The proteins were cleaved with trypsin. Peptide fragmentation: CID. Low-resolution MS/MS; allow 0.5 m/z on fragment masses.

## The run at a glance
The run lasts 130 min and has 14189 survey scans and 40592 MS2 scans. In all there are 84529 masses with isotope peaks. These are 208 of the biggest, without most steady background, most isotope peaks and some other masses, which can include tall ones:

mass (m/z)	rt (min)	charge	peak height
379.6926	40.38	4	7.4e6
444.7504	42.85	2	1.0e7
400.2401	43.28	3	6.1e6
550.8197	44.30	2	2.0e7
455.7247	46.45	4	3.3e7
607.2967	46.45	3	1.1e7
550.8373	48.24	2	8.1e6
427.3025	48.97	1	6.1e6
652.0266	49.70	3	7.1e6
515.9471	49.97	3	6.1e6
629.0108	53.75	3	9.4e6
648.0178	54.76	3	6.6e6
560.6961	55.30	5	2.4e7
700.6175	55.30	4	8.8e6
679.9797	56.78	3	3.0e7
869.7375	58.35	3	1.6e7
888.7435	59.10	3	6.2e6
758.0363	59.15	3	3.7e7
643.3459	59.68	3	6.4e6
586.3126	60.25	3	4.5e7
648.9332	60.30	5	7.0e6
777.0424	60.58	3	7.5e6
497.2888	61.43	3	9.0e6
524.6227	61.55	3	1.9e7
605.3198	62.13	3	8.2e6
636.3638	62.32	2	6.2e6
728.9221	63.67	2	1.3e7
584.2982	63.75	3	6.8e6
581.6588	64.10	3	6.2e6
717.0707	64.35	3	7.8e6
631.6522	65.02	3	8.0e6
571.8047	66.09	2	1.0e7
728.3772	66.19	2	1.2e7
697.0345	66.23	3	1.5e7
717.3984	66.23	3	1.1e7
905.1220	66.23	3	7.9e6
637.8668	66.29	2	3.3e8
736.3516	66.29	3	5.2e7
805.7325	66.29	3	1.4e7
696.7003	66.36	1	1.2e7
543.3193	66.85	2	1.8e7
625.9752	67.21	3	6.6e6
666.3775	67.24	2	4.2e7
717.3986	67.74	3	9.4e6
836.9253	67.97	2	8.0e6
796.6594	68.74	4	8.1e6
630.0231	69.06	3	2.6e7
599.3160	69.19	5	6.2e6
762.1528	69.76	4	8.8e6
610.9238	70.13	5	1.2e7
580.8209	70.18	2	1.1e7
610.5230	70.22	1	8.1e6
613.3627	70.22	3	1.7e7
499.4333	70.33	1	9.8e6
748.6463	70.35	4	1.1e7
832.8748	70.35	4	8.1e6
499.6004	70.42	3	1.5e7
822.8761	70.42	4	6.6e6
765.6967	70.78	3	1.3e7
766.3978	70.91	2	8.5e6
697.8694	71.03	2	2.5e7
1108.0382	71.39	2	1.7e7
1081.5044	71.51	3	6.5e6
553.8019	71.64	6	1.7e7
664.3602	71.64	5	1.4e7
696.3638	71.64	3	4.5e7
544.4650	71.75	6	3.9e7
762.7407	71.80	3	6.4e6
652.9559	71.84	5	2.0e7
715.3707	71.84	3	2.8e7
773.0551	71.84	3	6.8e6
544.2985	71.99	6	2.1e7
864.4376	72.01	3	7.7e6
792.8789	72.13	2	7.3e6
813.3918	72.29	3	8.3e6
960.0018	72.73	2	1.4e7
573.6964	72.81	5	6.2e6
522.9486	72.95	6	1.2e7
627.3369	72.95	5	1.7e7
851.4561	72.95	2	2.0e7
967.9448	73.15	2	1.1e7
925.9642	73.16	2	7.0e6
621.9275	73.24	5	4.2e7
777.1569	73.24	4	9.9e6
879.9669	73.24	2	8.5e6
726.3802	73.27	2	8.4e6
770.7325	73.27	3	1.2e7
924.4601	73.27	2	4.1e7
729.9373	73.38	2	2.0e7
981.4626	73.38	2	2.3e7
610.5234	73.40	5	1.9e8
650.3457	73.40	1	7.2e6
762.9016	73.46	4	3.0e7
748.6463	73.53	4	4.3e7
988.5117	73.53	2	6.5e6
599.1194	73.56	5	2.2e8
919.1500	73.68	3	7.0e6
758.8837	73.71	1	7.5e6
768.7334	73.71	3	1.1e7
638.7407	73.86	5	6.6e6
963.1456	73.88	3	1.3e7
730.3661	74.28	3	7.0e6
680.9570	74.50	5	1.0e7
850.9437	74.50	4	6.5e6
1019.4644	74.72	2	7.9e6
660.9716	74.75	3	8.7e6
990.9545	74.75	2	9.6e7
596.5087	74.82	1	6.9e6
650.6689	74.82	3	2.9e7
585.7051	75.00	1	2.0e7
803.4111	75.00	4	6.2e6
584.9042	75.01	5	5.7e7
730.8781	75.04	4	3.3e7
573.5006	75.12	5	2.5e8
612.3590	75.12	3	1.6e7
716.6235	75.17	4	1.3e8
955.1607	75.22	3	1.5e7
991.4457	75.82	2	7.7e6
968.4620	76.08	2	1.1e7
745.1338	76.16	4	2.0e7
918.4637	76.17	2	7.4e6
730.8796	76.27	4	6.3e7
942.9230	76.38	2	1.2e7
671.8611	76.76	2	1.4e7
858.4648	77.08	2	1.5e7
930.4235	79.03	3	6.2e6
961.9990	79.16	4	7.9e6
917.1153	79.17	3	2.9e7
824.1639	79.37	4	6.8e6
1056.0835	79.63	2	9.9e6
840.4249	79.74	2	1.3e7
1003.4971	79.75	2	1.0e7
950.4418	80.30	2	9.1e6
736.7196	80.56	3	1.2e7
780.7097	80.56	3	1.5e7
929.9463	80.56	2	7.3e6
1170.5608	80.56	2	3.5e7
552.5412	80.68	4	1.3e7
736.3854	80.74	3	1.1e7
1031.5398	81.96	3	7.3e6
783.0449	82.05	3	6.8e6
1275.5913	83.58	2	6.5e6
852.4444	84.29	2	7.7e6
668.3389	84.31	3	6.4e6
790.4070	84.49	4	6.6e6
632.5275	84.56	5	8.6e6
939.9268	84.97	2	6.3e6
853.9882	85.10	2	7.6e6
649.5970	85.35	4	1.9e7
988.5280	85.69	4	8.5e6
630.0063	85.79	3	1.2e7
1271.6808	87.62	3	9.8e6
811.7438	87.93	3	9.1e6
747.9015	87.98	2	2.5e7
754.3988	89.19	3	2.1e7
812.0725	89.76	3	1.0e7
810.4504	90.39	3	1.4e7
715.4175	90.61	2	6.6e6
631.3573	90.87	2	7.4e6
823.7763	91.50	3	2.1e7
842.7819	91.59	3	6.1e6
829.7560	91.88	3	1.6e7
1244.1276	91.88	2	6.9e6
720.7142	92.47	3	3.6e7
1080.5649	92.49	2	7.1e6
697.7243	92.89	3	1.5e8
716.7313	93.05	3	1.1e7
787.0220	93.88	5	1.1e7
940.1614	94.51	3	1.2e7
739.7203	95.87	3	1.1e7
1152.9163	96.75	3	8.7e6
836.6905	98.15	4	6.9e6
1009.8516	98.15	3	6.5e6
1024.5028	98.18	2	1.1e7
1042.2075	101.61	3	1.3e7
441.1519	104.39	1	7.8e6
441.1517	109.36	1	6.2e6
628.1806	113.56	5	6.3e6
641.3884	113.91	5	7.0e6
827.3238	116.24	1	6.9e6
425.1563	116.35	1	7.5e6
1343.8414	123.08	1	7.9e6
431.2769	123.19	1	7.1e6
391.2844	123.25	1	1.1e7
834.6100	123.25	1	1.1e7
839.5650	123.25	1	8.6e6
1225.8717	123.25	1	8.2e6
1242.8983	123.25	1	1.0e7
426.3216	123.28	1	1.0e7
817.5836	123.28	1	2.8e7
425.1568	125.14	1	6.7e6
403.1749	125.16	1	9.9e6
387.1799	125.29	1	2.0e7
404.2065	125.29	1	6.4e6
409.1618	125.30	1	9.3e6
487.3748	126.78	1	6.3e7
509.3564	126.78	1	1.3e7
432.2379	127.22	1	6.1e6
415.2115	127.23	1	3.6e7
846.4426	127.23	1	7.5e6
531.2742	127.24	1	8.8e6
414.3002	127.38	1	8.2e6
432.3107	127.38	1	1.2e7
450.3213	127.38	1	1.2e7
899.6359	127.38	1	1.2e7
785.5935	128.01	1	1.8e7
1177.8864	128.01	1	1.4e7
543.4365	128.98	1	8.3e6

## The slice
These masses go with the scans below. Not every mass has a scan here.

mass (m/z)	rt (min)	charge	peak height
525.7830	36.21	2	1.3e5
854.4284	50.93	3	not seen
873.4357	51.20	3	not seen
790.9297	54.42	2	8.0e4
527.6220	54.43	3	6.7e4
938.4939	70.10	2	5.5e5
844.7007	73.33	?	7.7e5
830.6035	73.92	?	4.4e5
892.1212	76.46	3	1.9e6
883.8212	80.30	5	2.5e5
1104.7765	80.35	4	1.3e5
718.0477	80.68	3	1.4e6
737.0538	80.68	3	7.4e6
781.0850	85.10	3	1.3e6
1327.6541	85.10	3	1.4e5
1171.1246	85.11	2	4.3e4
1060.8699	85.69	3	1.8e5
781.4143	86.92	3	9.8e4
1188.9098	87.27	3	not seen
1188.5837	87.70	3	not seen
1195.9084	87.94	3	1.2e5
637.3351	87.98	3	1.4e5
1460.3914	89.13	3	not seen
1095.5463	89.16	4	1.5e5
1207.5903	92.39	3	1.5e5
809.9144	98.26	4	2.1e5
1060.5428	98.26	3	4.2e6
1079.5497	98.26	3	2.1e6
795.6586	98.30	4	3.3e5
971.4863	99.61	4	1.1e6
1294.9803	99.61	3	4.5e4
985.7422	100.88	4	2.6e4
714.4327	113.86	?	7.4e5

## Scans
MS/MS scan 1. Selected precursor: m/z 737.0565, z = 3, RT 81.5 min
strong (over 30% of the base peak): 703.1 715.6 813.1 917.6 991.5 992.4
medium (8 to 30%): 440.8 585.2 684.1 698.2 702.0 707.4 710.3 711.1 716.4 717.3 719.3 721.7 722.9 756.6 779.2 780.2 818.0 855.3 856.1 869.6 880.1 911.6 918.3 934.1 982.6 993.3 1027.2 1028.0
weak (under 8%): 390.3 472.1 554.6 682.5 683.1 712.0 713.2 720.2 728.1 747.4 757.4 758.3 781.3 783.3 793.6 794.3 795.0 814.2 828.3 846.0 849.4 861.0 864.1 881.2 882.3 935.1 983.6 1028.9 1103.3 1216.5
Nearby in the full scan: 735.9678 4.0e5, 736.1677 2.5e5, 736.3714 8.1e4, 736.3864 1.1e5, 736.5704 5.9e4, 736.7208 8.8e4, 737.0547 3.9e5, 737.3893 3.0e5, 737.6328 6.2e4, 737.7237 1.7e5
Identified fragments:
779.2 → y_7
390.3 → y_7^2
880.1 → y_8 +T
440.8 → y_8^2
756.6 → y_13^2
813.1 → y_14^2 +L
869.6 → y_15^2 +L
934.1 → y_16^2 +E
991.5 → y_17^2 +D
1027.2 → y_18^2 +A
472.1 → b_4
585.2 → b_5 +L
698.2 → b_6 +L
1103.3 → b_9 +FEE
1216.5 → b_10 +L
715.6 → b_12^2 +LT
881.2 → y_8 iso1
Peptide matches:
  (+57.02)-VADELLFEELLTPEGAHIR | 80%

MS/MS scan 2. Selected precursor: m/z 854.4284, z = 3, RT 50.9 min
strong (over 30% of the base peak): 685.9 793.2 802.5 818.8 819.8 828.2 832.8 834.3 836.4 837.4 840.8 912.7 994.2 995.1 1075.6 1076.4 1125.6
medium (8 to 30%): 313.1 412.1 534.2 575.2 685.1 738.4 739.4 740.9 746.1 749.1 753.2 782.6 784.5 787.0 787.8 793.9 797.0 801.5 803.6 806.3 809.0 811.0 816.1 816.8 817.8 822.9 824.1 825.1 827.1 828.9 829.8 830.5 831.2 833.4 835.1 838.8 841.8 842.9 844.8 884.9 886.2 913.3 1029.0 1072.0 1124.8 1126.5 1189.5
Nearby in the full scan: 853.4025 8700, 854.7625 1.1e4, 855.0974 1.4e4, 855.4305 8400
Identified fragments:
534.2 → y_5
912.7 → y_17^2
994.2 → y_18^2 +Y
1075.6 → y_19^2 +Y
1189.5 → y_21^2 +QV
793.2 → y_21^3
313.1 → b_3 +AIQ
412.1 → b_4 +V
575.2 → b_5 +Y
738.4 → b_6 +Y
Peptide matches:
  AIQVYYNPDQPPKPGMIDSATQK | 90%

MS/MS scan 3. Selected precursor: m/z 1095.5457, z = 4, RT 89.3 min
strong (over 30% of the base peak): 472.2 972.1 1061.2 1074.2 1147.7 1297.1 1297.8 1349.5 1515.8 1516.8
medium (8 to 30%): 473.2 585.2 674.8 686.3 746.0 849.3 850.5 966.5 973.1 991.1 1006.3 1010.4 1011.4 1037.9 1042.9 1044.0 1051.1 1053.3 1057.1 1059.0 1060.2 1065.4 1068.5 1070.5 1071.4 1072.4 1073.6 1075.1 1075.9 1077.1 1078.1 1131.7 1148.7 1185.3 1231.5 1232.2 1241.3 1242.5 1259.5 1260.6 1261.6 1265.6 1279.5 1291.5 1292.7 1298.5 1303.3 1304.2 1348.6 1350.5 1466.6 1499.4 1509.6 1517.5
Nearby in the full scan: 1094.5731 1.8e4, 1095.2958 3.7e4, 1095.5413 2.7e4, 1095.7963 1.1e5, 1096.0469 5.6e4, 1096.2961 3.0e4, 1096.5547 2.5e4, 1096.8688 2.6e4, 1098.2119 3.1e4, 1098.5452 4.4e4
Identified fragments:
472.2 → y_4
585.2 → y_5 +L
686.3 → y_6 +T
849.3 → y_7 +Y
1348.6 → y_11
674.8 → y_11^2
1147.7 → y_19^2
1261.6 → y_21^2 +DL
1071.4 → b_10
1042.9 → b_20^2
1466.6 → b_27^2
1515.8 → b_28^2 +V
473.2 → y_4 iso1
850.5 → y_7 iso1
1072.4 → b_10 iso1
Peptide matches:
  TQSNLPTSLEGLSNLSDVDLSC(+57.02)NDLTRVPEC(+57.02)LYTLPSLR as its M+1 isotope | 85%

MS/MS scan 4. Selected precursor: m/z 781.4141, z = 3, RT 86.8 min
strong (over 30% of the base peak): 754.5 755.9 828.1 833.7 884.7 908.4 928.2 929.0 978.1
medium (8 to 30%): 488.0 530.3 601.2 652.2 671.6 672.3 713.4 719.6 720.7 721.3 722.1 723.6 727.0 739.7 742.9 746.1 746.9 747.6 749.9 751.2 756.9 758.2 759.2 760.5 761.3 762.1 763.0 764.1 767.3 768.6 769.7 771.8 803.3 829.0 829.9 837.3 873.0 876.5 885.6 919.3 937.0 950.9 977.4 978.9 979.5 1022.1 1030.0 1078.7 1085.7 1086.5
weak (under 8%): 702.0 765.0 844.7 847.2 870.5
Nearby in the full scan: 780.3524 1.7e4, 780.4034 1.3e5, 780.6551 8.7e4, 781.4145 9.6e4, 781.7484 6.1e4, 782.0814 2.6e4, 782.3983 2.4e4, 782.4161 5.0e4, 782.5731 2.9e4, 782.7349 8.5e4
Identified fragments:
672.3 → y_11^2
828.1 → y_14^2 +TIP
884.7 → y_15^2 +L
928.2 → y_16^2 +S
1078.7 → y_19^2 +N(+0.98)SV
768.6 → y_6 or y_13-H2O^2
977.4 → b_18^2 or y_17^2
Peptide matches:
  ADN(+0.98)SVSLTIPLLYDAELHLTR | 40%

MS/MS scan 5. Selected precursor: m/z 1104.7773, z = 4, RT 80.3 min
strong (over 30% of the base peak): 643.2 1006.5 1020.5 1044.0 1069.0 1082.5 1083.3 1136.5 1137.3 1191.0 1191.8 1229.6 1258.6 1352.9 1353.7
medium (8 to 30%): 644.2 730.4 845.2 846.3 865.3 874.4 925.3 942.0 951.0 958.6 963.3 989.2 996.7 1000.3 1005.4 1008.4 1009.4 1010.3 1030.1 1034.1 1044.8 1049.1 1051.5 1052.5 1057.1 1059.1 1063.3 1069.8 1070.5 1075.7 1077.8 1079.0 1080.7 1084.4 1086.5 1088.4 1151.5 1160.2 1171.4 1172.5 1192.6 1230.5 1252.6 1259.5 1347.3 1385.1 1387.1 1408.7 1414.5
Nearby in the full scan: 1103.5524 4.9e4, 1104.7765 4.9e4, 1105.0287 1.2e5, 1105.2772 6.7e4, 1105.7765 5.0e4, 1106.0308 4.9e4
Identified fragments:
643.2 → y_6
730.4 → y_7 +S
845.2 → y_8 +D
1008.4 → y_9 +Y
1171.4 → y_10 +Y
1000.3 → b_9
1387.1 → b_25^2
1044.0 → b_28^3 +NEL
1082.5 → b_29^3 +D
1136.5 → b_30^3 +Y
1191.0 → b_31^3 +Y
1352.9 → b_36^3
644.2 → y_6 iso1
846.3 → y_8 iso1
1009.4 → y_9 iso1
1172.5 → y_10 iso1
Peptide matches:
  HEAFESDLAAHQDRVEQIAAIAQELNELDYYDSPSVNAR as its M+1 isotope | 75%

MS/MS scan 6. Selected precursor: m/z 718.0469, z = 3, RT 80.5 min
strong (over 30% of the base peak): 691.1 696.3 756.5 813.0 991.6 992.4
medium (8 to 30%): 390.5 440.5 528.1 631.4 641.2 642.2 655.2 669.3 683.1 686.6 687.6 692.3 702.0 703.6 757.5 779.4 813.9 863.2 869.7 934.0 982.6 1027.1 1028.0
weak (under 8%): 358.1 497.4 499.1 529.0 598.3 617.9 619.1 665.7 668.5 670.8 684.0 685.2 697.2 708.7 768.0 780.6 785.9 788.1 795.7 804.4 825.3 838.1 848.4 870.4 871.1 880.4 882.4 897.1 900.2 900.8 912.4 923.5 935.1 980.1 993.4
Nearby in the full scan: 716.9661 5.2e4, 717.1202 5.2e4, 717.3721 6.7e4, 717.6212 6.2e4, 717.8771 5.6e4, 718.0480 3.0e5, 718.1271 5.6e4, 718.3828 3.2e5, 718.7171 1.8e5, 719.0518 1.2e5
Identified fragments:
779.4 → y_7
880.4 → y_8 +T
440.5 → y_8^2
497.4 → y_9^2 +L
683.1 → y_12^2 +EEL
756.5 → y_13^2 +F
813.0 → y_14^2 +L
869.7 → y_15^2 +L
934.0 → y_16^2 +E
991.6 → y_17^2 +D
1027.1 → y_18^2 +A
528.1 → b_5
641.2 → b_6 +L
863.2 → y_8-NH3
982.6 → y_17-H2O^2
Peptide matches:
  VADELLFEELLTPEGAHIR | 99%

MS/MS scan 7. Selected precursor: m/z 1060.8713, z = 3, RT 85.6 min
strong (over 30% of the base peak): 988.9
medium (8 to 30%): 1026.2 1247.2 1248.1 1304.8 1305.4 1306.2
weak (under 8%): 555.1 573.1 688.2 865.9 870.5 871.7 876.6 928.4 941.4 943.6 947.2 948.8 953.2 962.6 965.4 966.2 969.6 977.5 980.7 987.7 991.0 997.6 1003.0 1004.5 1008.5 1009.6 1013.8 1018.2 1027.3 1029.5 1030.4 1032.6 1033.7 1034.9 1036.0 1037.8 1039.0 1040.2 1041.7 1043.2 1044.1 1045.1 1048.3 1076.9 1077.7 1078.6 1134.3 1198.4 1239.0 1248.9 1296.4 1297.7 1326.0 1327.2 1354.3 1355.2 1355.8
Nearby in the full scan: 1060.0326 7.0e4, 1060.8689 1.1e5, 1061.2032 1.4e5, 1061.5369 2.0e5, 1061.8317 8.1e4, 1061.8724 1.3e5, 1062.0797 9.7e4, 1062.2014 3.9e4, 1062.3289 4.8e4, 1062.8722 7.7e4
Identified fragments:
1297.7 → y_14
871.7 → y_18^2
1134.3 → y_23^2
1247.2 → y_25^2 +PE
1304.8 → y_26^2 +D
1354.3 → y_27^2 +V
573.1 → b_5
688.2 → b_6 +D
1029.5 → b_9 +PED
555.1 → b_5-H2O
1030.4 → b_9 iso1
Peptide matches:
  GTEWVDPEDPTVIAEN(+0.98)ELLGAAAAIEAAAKK | 75%

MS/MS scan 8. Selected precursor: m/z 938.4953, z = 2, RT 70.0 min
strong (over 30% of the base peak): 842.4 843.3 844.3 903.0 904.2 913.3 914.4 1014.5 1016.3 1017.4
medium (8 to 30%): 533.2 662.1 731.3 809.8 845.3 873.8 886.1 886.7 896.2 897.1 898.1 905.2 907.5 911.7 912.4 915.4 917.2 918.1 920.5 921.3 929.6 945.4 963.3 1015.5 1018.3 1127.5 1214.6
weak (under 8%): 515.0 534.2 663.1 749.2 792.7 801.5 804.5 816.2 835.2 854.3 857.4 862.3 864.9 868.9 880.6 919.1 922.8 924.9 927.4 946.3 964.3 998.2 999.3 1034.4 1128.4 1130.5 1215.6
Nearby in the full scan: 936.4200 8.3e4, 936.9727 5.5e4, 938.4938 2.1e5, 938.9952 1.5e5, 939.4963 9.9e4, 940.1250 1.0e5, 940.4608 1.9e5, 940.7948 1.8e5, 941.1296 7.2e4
Identified fragments:
533.2 → y_5
842.4 → y_8 +PLV
913.3 → y_9 +A
1014.5 → y_10 +T
1127.5 → y_11 +L
1214.6 → y_12 +S
809.8 → y_15^2 +QEF
662.1 → b_5
749.2 → b_6 +S
862.3 → b_7 +L
963.3 → b_8 +T
1034.4 → b_9 +A
731.3 → b_6-H2O
945.4 → b_8-H2O
1016.3 → b_9-H2O
929.6 → prec-H2O^2
534.2 → y_5 iso1
663.1 → b_5 iso1
843.3 → y_8 iso1
964.3 → b_8 iso1
1015.5 → y_10 iso1
1017.4 → b_9-H2O iso1
1128.4 → y_11 iso1
1215.6 → y_12 iso1
Peptide matches:
  (+57.02)-SIQEFSLTAPLVAESAR | 65%

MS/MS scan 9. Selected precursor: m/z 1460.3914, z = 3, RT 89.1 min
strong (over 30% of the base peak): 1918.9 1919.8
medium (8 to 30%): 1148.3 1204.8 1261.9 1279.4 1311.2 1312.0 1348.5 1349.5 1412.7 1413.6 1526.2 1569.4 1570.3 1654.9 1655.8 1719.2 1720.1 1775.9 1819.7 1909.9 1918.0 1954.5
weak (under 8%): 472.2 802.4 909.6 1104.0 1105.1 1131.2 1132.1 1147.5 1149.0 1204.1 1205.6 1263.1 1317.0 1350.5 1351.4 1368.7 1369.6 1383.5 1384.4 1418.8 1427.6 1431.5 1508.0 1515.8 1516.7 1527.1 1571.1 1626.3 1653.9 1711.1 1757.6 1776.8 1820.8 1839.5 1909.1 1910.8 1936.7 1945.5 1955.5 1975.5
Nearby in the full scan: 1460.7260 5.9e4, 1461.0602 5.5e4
Identified fragments:
472.2 → y_4
1348.5 → y_11
802.4 → y_13^2 +RV
909.6 → y_15^2 +LT
1147.5 → y_19^2
1204.1 → y_20^2 +L
1261.9 → y_21^2 +D
1311.2 → y_22^2 +V
1368.7 → y_23^2 +D
1412.7 → y_24^2 +S
1526.2 → y_26^2 +N(+0.98)L
1570.3 → y_27^2 +S
1626.3 → y_28^2 +L
1654.9 → y_29^2 +G
1719.2 → y_30^2 +E
1775.9 → y_31^2 +L
1819.7 → y_32^2 +S
1918.9 → y_34^2 +PT
1279.4 → y_34^3
1954.5 → b_35^2
1945.5 → b_35-H2O^2
1909.9 → y_34-H2O^2 or y_34-NH3^2
1349.5 → y_11 iso1
Peptide matches:
  TQSNLPTSLEGLSN(+0.98)LSDVDLSC(+57.02)NDLTRVPEC(+57.02)LYTLPSLR | 70%
  TQSNLPTSLEGLSNLSDVDLSC(+57.02)NDLTRVPEC(+57.02)LYTLPSLR as its M+1 isotope | 10%

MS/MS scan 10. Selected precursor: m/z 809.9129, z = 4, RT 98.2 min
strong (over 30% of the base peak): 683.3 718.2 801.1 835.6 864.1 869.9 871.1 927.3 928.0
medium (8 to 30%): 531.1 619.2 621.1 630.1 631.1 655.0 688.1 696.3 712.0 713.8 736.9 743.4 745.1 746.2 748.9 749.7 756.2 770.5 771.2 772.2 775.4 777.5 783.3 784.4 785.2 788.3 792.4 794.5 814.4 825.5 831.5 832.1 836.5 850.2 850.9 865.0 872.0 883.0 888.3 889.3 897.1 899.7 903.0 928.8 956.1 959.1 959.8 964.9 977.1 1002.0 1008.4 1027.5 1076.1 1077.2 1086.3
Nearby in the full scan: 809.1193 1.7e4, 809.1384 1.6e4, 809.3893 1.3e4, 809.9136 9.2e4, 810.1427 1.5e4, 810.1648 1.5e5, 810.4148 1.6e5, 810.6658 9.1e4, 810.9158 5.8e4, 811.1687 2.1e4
Identified fragments:
801.1 → y_8
713.8 → y_15^2
835.6 → y_17^2 +EN
871.1 → y_18^2 +A
928.0 → y_19^2 +I
977.1 → y_20^2 +V
1027.5 → y_21^2 +T
1076.1 → y_22^2 +P
869.9 → y_26^3
531.1 → b_4
630.1 → b_5 +V
745.1 → b_6 +D
1086.3 → b_9 +PED
631.1 → b_5 iso1
746.2 → b_6 iso1
Peptide matches:
  (+57.02)-GTEWVDPEDPTVIAENELLGAAAAIEAAAKK | 60%
  GTE(+57.02)WVDPEDPTVIAENELLGAAAAIEAAAKK | 5%
The doubt is over which residue is modified.

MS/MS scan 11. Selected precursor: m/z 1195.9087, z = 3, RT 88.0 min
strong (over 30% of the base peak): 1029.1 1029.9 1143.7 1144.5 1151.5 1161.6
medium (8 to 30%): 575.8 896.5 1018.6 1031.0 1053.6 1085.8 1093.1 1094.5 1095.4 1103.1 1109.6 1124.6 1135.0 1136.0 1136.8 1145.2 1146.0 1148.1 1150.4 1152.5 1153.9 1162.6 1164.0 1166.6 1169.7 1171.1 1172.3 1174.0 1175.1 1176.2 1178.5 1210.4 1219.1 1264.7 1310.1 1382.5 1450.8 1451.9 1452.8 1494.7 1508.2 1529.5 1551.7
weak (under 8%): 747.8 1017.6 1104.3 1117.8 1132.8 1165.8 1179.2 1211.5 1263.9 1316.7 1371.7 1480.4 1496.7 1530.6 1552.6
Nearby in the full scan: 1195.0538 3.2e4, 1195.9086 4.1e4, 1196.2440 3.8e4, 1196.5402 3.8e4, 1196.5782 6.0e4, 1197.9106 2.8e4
Identified fragments:
1150.4 → y_10
575.8 → y_10^2
1029.1 → y_19^2
1136.0 → y_21^2 +NV
1171.1 → y_22^2 +A
1263.9 → y_24^2 +NA
1450.8 → y_27^2 +C(+57.02)TL
1316.7 → b_12
1103.1 → b_21^2
1219.1 → b_23^2 +C(+57.02)A
1053.6 → y_9 or b_20^2
Peptide matches:
  C(+57.02)LGELIC(+57.02)TLNAANVPAGTEVVC(+57.02)APPTAYIDFAR plus a sodium ion in place of a proton (+21.982 Da), site not determined | 40%

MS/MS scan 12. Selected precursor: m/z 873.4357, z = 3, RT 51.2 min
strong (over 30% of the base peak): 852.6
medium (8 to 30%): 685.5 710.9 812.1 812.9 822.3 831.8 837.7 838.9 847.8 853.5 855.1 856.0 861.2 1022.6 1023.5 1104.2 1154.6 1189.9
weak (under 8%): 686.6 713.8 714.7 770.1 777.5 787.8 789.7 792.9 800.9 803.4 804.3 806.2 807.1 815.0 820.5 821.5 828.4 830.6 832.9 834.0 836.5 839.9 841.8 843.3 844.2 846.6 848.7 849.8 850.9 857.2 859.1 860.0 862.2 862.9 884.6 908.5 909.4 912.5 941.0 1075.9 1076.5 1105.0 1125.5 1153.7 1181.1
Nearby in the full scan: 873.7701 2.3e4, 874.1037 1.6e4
Identified fragments:
685.5 → y_13^2
Peptide matches:
  (+57.02)-AIQVYYNPDQPPKPGMIDSATQK | 25%
  AIQVYYNPDQPPKPGM(+57.02)IDSATQK | 5%
The doubt is over which residue is modified.

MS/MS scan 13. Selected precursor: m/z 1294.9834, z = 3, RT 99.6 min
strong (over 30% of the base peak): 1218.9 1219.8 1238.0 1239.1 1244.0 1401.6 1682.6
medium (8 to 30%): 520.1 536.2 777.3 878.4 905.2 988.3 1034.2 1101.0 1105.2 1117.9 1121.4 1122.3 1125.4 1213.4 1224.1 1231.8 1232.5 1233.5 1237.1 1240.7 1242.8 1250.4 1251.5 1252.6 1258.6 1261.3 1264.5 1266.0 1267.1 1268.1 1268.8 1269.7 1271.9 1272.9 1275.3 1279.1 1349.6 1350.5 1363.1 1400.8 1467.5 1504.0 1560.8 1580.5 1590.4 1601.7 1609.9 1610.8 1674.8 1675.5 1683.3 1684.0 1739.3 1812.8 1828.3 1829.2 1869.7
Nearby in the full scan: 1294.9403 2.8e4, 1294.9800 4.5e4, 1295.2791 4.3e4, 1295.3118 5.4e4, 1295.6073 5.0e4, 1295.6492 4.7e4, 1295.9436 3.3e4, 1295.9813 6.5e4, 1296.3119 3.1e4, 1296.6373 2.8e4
Identified fragments:
520.1 → y_4
777.3 → y_7 +AAD
1034.2 → y_9 +EK
1400.8 → y_25^2
1682.6 → b_30^2
1237.1 → b_33^3 +ESE
1580.5 → b_28-H2O^2
905.2 → b_15^2 or y_8
Peptide matches:
  IQLLEEELDRAQEQLATALQNLEEAEKAADESER | 60%

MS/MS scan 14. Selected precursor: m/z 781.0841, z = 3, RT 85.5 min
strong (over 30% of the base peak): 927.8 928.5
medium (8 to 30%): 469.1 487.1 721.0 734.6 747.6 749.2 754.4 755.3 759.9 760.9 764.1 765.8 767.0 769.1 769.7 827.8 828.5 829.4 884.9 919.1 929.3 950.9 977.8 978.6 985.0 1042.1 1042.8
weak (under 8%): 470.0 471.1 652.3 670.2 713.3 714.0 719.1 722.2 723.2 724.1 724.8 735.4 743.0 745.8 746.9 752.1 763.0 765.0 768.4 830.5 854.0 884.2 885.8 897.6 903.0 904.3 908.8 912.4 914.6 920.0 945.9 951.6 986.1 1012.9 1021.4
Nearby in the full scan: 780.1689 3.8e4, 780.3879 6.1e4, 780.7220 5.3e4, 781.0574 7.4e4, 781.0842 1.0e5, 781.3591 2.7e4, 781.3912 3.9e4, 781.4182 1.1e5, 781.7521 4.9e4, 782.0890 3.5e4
Identified fragments:
721.0 → y_12^2
884.9 → y_15^2 +LTI
928.5 → y_16^2 +S
977.8 → y_17^2 +V
487.1 → b_5
Peptide matches:
  ADNSVSLTIPLLYDAELHLTR | 90%

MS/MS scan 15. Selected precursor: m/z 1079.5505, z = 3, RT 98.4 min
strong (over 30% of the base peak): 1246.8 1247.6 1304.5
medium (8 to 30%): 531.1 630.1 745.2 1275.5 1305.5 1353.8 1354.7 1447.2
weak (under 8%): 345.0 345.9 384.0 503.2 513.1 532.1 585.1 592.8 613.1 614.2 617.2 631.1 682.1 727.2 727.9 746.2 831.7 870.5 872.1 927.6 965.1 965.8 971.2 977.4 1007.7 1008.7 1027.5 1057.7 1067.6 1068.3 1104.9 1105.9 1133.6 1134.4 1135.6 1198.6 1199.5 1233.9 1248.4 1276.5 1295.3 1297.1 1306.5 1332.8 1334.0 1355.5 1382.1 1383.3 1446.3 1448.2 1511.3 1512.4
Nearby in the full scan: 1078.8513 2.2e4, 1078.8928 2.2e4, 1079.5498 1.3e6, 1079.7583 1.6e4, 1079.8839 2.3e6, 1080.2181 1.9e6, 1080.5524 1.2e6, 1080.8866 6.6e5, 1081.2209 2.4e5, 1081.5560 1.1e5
Identified fragments:
1133.6 → y_23^2
1246.8 → y_25^2 +PE
1304.5 → y_26^2 +D
1353.8 → y_27^2 +V
1447.2 → y_28^2 +W
965.1 → y_28^3
1511.3 → y_29^2 +E
531.1 → b_4
630.1 → b_5 +V
745.2 → b_6 +D
971.2 → b_8 +PE
1383.3 → b_12
513.1 → b_4-H2O
727.2 → b_6-H2O
532.1 → b_4 iso1
631.1 → b_5 iso1
746.2 → b_6 iso1
Peptide matches:
  (+57.02)-GTEWVDPEDPTVIAENELLGAAAAIEAAAKK | 40%

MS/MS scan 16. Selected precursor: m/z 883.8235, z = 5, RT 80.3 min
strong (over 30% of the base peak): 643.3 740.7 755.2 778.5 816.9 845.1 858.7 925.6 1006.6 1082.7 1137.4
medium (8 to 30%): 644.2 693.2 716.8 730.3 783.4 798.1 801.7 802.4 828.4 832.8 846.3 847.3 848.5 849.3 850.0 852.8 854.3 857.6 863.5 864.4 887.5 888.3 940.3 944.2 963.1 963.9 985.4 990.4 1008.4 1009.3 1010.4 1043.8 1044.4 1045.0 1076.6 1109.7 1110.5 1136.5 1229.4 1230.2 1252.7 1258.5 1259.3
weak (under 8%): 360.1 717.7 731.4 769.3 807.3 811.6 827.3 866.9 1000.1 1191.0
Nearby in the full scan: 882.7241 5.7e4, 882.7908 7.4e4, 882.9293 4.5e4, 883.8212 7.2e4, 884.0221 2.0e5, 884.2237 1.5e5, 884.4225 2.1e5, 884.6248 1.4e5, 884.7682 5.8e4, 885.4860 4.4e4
Identified fragments:
360.1 → y_3 +NAR
643.3 → y_6 +PSV
730.3 → y_7 +S
1008.4 → y_9 +YD
716.8 → b_19^3
740.7 → b_20^3 +A
887.5 → b_24^3
1191.0 → b_31^3
1229.4 → b_32^3 +D
1258.5 → b_33^3 +S
827.3 → y_8-H2O
828.4 → y_8-NH3
990.4 → y_9-H2O
798.1 → b_7-H2O
731.4 → y_7 iso1
1009.3 → y_9 iso1
Peptide matches:
  HEAFESDLAAHQDRVEQIAAIAQELNELDYYDSPSVNAR | 90%

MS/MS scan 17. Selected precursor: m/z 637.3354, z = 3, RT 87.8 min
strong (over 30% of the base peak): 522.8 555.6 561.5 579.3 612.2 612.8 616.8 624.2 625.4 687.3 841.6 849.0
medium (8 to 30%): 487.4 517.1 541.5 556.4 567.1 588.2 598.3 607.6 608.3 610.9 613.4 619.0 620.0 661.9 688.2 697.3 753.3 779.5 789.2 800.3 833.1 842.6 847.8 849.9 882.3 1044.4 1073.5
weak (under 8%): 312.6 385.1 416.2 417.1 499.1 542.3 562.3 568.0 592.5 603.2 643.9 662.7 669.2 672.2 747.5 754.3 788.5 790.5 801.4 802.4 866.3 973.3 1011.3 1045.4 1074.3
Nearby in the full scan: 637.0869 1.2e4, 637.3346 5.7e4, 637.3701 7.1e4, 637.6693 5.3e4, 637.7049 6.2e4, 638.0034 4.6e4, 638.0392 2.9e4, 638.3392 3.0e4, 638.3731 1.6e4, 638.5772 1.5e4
Identified fragments:
624.2 → y_5
312.6 → y_5^2
753.3 → y_6 +E
866.3 → y_7 +L
561.5 → y_10^2 +LAA
849.0 → y_15^2
789.2 → b_7
973.3 → b_9 +LA
487.4 → b_9^2
1044.4 → b_10 +A
522.8 → b_10^2
579.3 → b_11^2 +L
643.9 → b_12^2 +E
882.3 → b_16^2
754.3 → y_6 iso1
1045.4 → b_10 iso1
Peptide matches:
  NVFDEAILAALEPPE(+57.02)PK | 35%

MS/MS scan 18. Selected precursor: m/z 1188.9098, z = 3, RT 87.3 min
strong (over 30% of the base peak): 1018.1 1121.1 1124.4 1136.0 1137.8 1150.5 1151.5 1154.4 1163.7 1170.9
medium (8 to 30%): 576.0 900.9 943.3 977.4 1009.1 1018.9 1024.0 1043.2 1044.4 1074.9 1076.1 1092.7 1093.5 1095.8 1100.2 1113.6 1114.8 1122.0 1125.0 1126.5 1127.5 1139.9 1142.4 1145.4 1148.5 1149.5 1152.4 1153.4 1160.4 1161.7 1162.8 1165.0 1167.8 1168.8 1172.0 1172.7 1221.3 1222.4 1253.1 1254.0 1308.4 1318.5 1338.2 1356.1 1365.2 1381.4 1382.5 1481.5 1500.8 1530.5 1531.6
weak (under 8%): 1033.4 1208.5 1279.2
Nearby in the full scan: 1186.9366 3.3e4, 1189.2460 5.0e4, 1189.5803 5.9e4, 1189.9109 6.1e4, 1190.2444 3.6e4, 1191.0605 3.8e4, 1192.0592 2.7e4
Identified fragments:
1150.5 → y_10
1221.3 → y_11 +A
1381.4 → y_12 +C(+57.02)
1018.1 → y_19^2
1125.0 → y_21^2 +N(+0.98)V
1160.4 → y_22^2 +A
1253.1 → y_24^2 +NA
1530.5 → b_14
1092.7 → b_21^2
1172.7 → b_22^2 +C(+57.02)
1208.5 → b_23^2 +A
1163.7 → b_22-H2O^2
1151.5 → y_10 iso1
1222.4 → y_11 iso1
1531.6 → b_14 iso1
Peptide matches:
  C(+57.02)LGELIC(+57.02)TLNAAN(+0.98)VPAGTEVVC(+57.02)APPTAYIDFAR | 45%
  C(+57.02)LGELIC(+57.02)TLN(+0.98)AANVPAGTEVVC(+57.02)APPTAYIDFAR | 10%
The doubt is over which residue is modified.

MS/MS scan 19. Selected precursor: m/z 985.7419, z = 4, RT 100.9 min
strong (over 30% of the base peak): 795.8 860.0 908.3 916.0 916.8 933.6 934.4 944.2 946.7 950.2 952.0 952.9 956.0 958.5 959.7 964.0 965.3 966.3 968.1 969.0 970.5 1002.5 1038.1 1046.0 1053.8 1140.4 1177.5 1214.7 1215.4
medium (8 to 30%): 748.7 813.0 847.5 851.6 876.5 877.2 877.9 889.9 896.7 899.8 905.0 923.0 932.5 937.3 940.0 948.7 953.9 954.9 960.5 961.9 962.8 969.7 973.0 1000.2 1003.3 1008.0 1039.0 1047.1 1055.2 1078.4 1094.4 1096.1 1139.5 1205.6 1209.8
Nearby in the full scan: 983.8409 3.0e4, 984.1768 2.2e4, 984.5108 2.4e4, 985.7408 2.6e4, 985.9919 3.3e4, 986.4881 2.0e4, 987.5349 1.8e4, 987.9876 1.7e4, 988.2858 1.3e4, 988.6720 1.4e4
Identified fragments:
952.0 → y_17^2
1002.5 → y_18^2 +T
1038.1 → y_19^2 +A
1094.4 → y_20^2 +L
748.7 → b_12^2
813.0 → b_13^2 +E
877.2 → b_14^2 +Q
933.6 → b_15^2 +L
1055.2 → b_18^2 +ATA
Peptide matches:
  IQLLE(+57.02)EELDRAQEQLATALQNLEEAEKAADESER | 5%
  IQLLEE(+57.02)ELDRAQEQLATALQNLEEAEKAADESER | 5%
  IQLLEEE(+57.02)LDRAQEQLATALQNLEEAEKAADESER | 5%
  (+57.02)-IQLLEEELDRAQEQLATALQNLEEAEKAADESER | 5%
The doubt is over which residue is modified.

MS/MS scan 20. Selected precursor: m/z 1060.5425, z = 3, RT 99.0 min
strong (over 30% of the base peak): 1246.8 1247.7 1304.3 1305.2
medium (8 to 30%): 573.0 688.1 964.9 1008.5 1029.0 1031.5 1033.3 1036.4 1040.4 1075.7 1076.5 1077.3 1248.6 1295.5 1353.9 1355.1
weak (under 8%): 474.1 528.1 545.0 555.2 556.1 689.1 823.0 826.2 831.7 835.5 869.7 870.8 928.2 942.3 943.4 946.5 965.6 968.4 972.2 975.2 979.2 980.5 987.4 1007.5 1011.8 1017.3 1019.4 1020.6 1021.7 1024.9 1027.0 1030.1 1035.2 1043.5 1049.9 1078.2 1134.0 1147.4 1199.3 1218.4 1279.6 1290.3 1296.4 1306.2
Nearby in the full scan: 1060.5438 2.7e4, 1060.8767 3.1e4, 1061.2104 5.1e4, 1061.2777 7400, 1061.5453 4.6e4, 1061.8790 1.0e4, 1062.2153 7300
Identified fragments:
943.4 → y_10
835.5 → y_17^2
870.8 → y_18^2 +A
1076.5 → y_22^2
1246.8 → y_25^2 +PED
1304.3 → y_26^2 +D
1353.9 → y_27^2 +V
964.9 → y_28^3 +W
474.1 → b_4
573.0 → b_5 +V
688.1 → b_6 +D
1279.6 → y_14-H2O
1295.5 → y_26-NH3^2 or y_26-H2O^2
689.1 → b_6 iso1
Peptide matches:
  GTEWVDPEDPTVIAENELLGAAAAIEAAAKK | 90%

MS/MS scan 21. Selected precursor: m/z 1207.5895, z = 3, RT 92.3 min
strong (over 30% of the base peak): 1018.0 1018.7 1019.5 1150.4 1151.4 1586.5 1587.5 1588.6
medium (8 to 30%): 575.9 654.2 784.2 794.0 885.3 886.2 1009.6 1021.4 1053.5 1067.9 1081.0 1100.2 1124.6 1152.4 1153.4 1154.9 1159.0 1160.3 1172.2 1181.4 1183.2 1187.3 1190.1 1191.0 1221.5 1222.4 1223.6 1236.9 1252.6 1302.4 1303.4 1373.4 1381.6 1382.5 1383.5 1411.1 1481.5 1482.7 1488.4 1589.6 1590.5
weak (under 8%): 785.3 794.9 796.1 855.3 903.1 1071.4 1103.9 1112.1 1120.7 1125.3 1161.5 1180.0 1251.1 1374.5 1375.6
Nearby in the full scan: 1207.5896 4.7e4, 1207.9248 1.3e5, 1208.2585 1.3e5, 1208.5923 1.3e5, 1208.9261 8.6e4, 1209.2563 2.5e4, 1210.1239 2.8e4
Identified fragments:
784.2 → y_6
855.3 → y_7 +A
1053.5 → y_9 +PT
1150.4 → y_10 +P
575.9 → y_10^2
1221.5 → y_11 +A
1381.6 → y_12 +C(+57.02)
1018.0 → y_19^2
1067.9 → y_20^2 +V
1124.6 → y_21^2 +N
1160.3 → y_22^2 +A
1252.6 → y_24^2 +NA
1302.4 → b_11
1373.4 → b_12 +A
1586.5 → b_14 +NV
1021.4 → b_19^2
1071.4 → b_20^2 +V
1120.7 → b_21^2 +V
885.3 → b_7-H2O
1151.4 → y_10 iso1
1222.4 → y_11 iso1
1303.4 → b_11 iso1
1382.5 → y_12 iso1
1587.5 → b_14 iso1
Peptide matches:
  (+57.02)-C(+57.02)LGELIC(+57.02)TLNAANVPAGTEVVC(+57.02)APPTAYIDFAR | 30%

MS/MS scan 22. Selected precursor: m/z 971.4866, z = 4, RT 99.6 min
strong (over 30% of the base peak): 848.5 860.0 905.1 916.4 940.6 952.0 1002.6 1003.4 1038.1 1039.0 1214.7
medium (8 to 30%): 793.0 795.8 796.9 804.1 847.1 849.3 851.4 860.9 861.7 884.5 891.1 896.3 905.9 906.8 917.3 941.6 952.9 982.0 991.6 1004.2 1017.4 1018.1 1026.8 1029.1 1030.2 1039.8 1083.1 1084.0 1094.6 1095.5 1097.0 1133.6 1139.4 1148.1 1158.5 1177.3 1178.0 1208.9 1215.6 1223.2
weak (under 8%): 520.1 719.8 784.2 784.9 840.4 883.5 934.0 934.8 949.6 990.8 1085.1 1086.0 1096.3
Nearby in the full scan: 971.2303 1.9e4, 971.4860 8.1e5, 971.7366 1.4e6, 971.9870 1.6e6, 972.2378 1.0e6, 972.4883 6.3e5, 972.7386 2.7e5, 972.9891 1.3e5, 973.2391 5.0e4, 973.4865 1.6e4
Identified fragments:
520.1 → y_4
860.0 → y_15^2
916.4 → y_16^2 +L
952.0 → y_17^2 +A
1002.6 → y_18^2 +T
1038.1 → y_19^2 +A
1094.6 → y_20^2 +L
1158.5 → y_21^2 +Q
1223.2 → y_22^2 +E
719.8 → b_12^2
848.5 → b_14^2 +EQ
905.1 → b_15^2 +L
940.6 → b_16^2 +A
1026.8 → b_18^2 +TA
1083.1 → b_19^2 +L
1017.4 → y_9-NH3 or b_18-H2O^2
Peptide matches:
  IQLLEEELDRAQEQLATALQNLEEAEKAADESER | 90%

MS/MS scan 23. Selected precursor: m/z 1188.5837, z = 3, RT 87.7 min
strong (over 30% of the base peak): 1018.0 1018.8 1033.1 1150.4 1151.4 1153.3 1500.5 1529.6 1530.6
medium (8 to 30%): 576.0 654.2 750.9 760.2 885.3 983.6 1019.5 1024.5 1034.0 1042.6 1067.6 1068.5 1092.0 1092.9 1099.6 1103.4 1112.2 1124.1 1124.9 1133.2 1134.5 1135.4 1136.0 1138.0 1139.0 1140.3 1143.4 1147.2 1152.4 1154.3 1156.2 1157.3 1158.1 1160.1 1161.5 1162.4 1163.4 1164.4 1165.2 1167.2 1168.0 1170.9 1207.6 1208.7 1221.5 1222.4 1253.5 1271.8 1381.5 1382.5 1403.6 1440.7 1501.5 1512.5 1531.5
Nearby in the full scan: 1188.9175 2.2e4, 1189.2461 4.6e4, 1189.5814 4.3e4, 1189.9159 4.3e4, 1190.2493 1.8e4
Identified fragments:
1150.4 → y_10
1221.5 → y_11 +A
1381.5 → y_12 +C(+57.02)
1018.0 → y_19^2
1067.6 → y_20^2 +V
1160.1 → y_22^2 +AN
1529.6 → b_14
1042.6 → b_20^2
1092.0 → b_21^2 +V
1207.6 → b_23^2 +C(+57.02)A
1512.5 → b_14-NH3
1151.4 → y_10 iso1
1222.4 → y_11 iso1
1382.5 → y_12 iso1
1530.6 → b_14 iso1
Peptide matches:
  C(+57.02)LGELIC(+57.02)TLNAANVPAGTEVVC(+57.02)APPTAYIDFAR | 60%

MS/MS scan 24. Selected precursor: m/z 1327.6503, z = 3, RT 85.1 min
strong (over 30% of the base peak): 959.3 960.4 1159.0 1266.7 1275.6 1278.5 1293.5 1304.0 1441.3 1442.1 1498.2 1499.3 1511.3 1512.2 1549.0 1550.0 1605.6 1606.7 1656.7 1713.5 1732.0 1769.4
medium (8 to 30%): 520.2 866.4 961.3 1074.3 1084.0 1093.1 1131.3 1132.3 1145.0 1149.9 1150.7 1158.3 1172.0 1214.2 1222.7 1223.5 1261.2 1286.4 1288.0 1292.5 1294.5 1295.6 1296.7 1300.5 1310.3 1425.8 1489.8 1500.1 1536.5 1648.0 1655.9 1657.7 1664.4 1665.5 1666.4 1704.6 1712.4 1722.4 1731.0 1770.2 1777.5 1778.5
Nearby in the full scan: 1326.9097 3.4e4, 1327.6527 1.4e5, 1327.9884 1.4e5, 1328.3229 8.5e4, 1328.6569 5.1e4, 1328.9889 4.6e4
Identified fragments:
520.2 → y_5
959.3 → y_9
1131.3 → y_11 +GD
1664.4 → y_15
1278.5 → y_23^2
1441.3 → y_26^2 +PVE
1549.0 → y_28^2 +TN(+0.98)
1605.6 → y_29^2 +L
1656.7 → y_30^2 +T
1769.4 → y_32^2 +LL
1296.7 → b_12
1159.0 → b_21^2
1304.0 → b_23^2 +EC(+57.02)
1489.8 → y_27-H2O^2
866.4 → b_8-H2O
1722.4 → b_31-H2O^2
1425.8 → b_13 or b_25^2
960.4 → y_9 iso1
1665.5 → y_15 iso1
Peptide matches:
  ESQVLLTLTN(+0.98)PVENLTHVTLLEC(+57.02)DEGDPDNINSTAK | 35%
  ESQVLLTLTNPVENLTHVTLLEC(+57.02)DEGDPDNINSTAK as its M+1 isotope | 20%
  ESQ(+0.98)VLLTLTNPVENLTHVTLLEC(+57.02)DEGDPDNINSTAK | 15%

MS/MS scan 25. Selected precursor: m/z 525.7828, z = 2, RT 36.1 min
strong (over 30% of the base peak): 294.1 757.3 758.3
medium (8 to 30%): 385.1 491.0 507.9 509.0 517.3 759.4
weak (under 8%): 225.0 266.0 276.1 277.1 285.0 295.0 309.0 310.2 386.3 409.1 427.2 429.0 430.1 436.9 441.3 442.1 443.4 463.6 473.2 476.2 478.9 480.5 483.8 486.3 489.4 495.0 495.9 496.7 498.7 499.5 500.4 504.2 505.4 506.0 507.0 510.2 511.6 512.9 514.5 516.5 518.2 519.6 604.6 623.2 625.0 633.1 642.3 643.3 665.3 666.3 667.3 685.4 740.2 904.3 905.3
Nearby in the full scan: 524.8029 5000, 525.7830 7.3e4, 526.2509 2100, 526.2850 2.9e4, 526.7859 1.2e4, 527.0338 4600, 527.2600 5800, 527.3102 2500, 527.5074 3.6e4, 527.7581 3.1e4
Identified fragments:
294.1 → y_2 +FK
666.3 → y_6
385.1 → b_3 +RID
442.1 → b_4 +G
642.3 → b_6 +SL
757.3 → b_7 +D
904.3 → b_8 +F
276.1 → y_2-H2O
504.2 → y_4-H2O
740.2 → b_7-NH3
667.3 → y_6 iso1
758.3 → b_7 iso1
905.3 → b_8 iso1
Peptide matches:
  RIDGSLDFK | 65%

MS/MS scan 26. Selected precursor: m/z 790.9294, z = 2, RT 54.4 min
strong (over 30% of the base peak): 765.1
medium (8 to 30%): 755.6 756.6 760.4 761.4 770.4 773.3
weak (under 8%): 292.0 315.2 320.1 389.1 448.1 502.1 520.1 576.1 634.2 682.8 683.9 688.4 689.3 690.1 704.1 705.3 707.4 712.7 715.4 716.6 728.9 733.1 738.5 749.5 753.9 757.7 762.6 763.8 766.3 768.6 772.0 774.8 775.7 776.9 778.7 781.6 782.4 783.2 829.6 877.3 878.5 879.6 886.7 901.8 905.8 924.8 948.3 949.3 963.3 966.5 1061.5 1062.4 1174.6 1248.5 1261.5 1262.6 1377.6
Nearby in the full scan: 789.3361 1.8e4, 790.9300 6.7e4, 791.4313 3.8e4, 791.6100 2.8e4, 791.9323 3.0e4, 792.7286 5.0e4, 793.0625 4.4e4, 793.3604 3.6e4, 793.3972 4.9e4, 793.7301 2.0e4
Identified fragments:
448.1 → y_4
689.3 → y_6 +LK
877.3 → y_8 +ST
948.3 → y_9 +A
1061.5 → y_10 +L
1261.5 → y_12 +SI
1248.5 → b_11
1377.6 → b_12 +E
315.2 → y_3-H2O
389.1 → b_3-H2O
502.1 → b_4-H2O
292.0 → a_2
773.3 → b_7-H2O or y_7-NH3
1062.4 → y_10 iso1
1262.6 → y_12 iso1
Peptide matches:
  (+57.02)-VYSILASTLKDEGK | 85%

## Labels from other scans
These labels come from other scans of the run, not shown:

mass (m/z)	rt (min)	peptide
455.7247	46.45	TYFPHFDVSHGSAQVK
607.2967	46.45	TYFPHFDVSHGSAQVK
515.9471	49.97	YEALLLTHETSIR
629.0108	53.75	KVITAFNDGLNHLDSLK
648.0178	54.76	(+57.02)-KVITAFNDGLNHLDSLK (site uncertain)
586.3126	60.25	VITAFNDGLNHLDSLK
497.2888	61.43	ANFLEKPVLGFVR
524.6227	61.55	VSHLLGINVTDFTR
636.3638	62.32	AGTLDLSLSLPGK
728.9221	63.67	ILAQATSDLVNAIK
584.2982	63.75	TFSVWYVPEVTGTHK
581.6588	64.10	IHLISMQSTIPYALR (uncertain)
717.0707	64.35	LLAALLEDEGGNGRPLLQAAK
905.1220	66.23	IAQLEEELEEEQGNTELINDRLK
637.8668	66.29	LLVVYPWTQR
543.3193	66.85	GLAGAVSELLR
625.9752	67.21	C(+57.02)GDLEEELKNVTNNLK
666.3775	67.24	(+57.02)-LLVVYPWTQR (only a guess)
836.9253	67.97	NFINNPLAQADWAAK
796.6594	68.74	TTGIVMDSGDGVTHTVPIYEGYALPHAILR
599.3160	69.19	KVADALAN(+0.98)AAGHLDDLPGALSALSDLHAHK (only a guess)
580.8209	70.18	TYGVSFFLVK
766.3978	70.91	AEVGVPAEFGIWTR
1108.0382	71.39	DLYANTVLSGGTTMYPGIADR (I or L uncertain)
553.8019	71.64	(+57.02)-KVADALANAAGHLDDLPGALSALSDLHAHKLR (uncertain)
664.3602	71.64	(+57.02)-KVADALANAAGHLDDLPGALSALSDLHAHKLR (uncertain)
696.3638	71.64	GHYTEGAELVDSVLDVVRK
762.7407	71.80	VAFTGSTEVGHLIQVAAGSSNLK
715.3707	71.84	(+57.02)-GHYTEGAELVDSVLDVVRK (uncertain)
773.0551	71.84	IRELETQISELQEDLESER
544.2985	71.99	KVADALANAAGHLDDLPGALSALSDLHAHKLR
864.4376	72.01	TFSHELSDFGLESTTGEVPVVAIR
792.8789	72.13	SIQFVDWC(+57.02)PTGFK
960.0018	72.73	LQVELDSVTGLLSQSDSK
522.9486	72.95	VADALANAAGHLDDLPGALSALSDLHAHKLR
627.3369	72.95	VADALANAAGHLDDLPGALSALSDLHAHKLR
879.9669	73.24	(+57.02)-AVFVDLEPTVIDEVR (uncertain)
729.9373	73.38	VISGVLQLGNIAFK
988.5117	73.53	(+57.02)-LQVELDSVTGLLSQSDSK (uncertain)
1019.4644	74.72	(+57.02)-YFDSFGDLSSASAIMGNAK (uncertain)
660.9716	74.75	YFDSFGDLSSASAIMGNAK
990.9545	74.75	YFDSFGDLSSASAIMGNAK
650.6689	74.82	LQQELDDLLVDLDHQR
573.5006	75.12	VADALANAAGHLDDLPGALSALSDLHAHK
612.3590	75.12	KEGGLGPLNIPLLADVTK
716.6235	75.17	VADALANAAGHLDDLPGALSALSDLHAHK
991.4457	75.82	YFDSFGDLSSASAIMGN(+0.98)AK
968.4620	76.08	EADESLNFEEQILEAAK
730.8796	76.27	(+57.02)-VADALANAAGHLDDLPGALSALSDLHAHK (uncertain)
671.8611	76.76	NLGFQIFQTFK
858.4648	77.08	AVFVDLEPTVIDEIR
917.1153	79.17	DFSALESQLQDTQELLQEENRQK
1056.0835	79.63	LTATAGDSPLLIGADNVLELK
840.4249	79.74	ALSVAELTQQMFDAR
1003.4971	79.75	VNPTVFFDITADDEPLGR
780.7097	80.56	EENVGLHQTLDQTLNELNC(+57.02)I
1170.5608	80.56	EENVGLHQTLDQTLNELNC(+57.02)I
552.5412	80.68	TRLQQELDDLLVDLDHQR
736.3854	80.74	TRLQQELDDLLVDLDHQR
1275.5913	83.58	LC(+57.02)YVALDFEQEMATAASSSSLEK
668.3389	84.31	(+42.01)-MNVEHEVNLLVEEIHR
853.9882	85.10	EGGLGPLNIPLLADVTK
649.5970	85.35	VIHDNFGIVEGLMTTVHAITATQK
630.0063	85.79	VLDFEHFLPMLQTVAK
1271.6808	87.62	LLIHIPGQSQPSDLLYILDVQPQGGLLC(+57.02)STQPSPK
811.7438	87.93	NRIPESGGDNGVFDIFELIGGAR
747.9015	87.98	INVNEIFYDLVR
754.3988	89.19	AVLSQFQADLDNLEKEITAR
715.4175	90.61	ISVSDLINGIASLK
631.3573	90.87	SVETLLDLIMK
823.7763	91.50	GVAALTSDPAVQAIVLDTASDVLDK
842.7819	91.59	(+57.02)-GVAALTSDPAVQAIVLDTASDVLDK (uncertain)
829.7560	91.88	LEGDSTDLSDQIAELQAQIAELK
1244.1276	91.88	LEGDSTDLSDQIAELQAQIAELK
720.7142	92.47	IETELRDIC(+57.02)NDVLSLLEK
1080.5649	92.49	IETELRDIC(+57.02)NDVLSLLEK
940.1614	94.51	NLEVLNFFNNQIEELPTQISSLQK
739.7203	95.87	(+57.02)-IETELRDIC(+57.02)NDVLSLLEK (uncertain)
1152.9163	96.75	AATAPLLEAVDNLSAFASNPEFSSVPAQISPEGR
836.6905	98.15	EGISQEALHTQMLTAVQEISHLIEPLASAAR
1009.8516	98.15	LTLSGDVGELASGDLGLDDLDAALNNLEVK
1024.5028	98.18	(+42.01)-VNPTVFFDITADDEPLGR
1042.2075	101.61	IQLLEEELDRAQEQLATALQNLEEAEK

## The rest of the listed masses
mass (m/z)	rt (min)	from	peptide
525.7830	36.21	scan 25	RIDGSLDFK (uncertain)
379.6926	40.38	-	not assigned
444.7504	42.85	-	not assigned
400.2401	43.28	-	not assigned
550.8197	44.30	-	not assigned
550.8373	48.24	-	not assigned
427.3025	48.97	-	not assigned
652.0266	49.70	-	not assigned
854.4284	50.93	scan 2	AIQVYYNPDQPPKPGMIDSATQK
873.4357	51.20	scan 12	(+57.02)-AIQVYYNPDQPPKPGMIDSATQK (only a guess)
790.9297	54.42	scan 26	(+57.02)-VYSILASTLKDEGK
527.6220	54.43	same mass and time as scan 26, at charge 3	(+57.02)-VYSILASTLKDEGK
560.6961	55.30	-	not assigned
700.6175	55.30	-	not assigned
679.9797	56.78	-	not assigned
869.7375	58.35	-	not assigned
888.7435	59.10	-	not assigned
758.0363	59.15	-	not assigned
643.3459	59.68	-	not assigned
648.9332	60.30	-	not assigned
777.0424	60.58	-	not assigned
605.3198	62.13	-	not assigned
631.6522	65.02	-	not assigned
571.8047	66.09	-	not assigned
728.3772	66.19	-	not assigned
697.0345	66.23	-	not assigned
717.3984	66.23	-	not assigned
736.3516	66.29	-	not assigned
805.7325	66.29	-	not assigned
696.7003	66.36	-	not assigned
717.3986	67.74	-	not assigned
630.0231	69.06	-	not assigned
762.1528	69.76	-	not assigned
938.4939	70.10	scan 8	(+57.02)-SIQEFSLTAPLVAESAR (uncertain)
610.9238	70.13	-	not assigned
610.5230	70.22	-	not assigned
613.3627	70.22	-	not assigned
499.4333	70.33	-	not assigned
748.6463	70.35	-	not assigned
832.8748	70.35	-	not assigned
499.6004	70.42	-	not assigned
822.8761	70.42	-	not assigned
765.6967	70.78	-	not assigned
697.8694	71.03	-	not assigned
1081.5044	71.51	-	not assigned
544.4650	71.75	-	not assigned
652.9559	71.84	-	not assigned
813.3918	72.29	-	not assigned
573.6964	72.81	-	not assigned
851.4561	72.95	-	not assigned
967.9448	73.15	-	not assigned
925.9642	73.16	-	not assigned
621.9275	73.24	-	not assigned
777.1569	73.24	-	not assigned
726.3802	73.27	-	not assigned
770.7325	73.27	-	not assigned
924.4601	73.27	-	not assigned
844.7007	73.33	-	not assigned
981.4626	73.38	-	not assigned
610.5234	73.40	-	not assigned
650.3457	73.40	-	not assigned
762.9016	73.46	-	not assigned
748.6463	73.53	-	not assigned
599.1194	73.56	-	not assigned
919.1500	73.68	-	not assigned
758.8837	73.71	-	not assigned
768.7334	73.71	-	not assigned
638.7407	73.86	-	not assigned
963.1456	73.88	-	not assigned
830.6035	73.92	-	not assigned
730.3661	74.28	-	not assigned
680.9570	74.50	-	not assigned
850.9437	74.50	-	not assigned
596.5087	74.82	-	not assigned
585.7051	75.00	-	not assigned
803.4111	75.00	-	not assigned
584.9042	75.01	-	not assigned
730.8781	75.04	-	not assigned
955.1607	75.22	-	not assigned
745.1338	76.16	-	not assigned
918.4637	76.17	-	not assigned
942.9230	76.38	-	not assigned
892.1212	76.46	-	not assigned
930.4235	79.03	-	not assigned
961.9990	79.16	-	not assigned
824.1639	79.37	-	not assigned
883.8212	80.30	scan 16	HEAFESDLAAHQDRVEQIAAIAQELNELDYYDSPSVNAR
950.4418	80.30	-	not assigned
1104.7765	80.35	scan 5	HEAFESDLAAHQDRVEQIAAIAQELNELDYYDSPSVNAR as its M+1 isotope (uncertain)
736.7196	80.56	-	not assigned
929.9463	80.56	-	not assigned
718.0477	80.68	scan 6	VADELLFEELLTPEGAHIR
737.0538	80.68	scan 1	(+57.02)-VADELLFEELLTPEGAHIR (uncertain)
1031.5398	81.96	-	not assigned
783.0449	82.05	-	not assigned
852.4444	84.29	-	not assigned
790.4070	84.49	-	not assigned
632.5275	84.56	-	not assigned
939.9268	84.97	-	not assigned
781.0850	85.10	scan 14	ADNSVSLTIPLLYDAELHLTR
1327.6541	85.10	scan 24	ESQVLLTLTN(+0.98)PVENLTHVTLLEC(+57.02)DEGDPDNINSTAK (only a guess)
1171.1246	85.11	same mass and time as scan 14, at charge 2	ADNSVSLTIPLLYDAELHLTR
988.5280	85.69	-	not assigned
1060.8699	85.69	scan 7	GTEWVDPEDPTVIAEN(+0.98)ELLGAAAAIEAAAKK (uncertain)
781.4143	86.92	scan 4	ADN(+0.98)SVSLTIPLLYDAELHLTR (only a guess)
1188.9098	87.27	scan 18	C(+57.02)LGELIC(+57.02)TLNAAN(+0.98)VPAGTEVVC(+57.02)APPTAYIDFAR (only a guess)
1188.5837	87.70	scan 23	C(+57.02)LGELIC(+57.02)TLNAANVPAGTEVVC(+57.02)APPTAYIDFAR (uncertain)
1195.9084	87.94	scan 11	C(+57.02)LGELIC(+57.02)TLNAANVPAGTEVVC(+57.02)APPTAYIDFAR with a sodium ion in place of a proton (+21.982 Da) (unlocalised) (only a guess)
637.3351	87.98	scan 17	NVFDEAILAALEPPE(+57.02)PK (only a guess)
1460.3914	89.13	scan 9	TQSNLPTSLEGLSN(+0.98)LSDVDLSC(+57.02)NDLTRVPEC(+57.02)LYTLPSLR (uncertain)
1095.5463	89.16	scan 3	TQSNLPTSLEGLSNLSDVDLSC(+57.02)NDLTRVPEC(+57.02)LYTLPSLR as its M+1 isotope
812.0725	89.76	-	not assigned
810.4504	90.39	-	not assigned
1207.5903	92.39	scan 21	(+57.02)-C(+57.02)LGELIC(+57.02)TLNAANVPAGTEVVC(+57.02)APPTAYIDFAR (only a guess)
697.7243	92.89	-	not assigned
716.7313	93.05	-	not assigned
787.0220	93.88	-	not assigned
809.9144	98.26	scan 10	(+57.02)-GTEWVDPEDPTVIAENELLGAAAAIEAAAKK (uncertain)
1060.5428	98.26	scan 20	GTEWVDPEDPTVIAENELLGAAAAIEAAAKK
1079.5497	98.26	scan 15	(+57.02)-GTEWVDPEDPTVIAENELLGAAAAIEAAAKK (only a guess)
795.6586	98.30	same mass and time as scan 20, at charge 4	GTEWVDPEDPTVIAENELLGAAAAIEAAAKK
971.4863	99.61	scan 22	IQLLEEELDRAQEQLATALQNLEEAEKAADESER
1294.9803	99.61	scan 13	IQLLEEELDRAQEQLATALQNLEEAEKAADESER (uncertain)
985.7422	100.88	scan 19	IQLLE(+57.02)EELDRAQEQLATALQNLEEAEKAADESER (only a guess)
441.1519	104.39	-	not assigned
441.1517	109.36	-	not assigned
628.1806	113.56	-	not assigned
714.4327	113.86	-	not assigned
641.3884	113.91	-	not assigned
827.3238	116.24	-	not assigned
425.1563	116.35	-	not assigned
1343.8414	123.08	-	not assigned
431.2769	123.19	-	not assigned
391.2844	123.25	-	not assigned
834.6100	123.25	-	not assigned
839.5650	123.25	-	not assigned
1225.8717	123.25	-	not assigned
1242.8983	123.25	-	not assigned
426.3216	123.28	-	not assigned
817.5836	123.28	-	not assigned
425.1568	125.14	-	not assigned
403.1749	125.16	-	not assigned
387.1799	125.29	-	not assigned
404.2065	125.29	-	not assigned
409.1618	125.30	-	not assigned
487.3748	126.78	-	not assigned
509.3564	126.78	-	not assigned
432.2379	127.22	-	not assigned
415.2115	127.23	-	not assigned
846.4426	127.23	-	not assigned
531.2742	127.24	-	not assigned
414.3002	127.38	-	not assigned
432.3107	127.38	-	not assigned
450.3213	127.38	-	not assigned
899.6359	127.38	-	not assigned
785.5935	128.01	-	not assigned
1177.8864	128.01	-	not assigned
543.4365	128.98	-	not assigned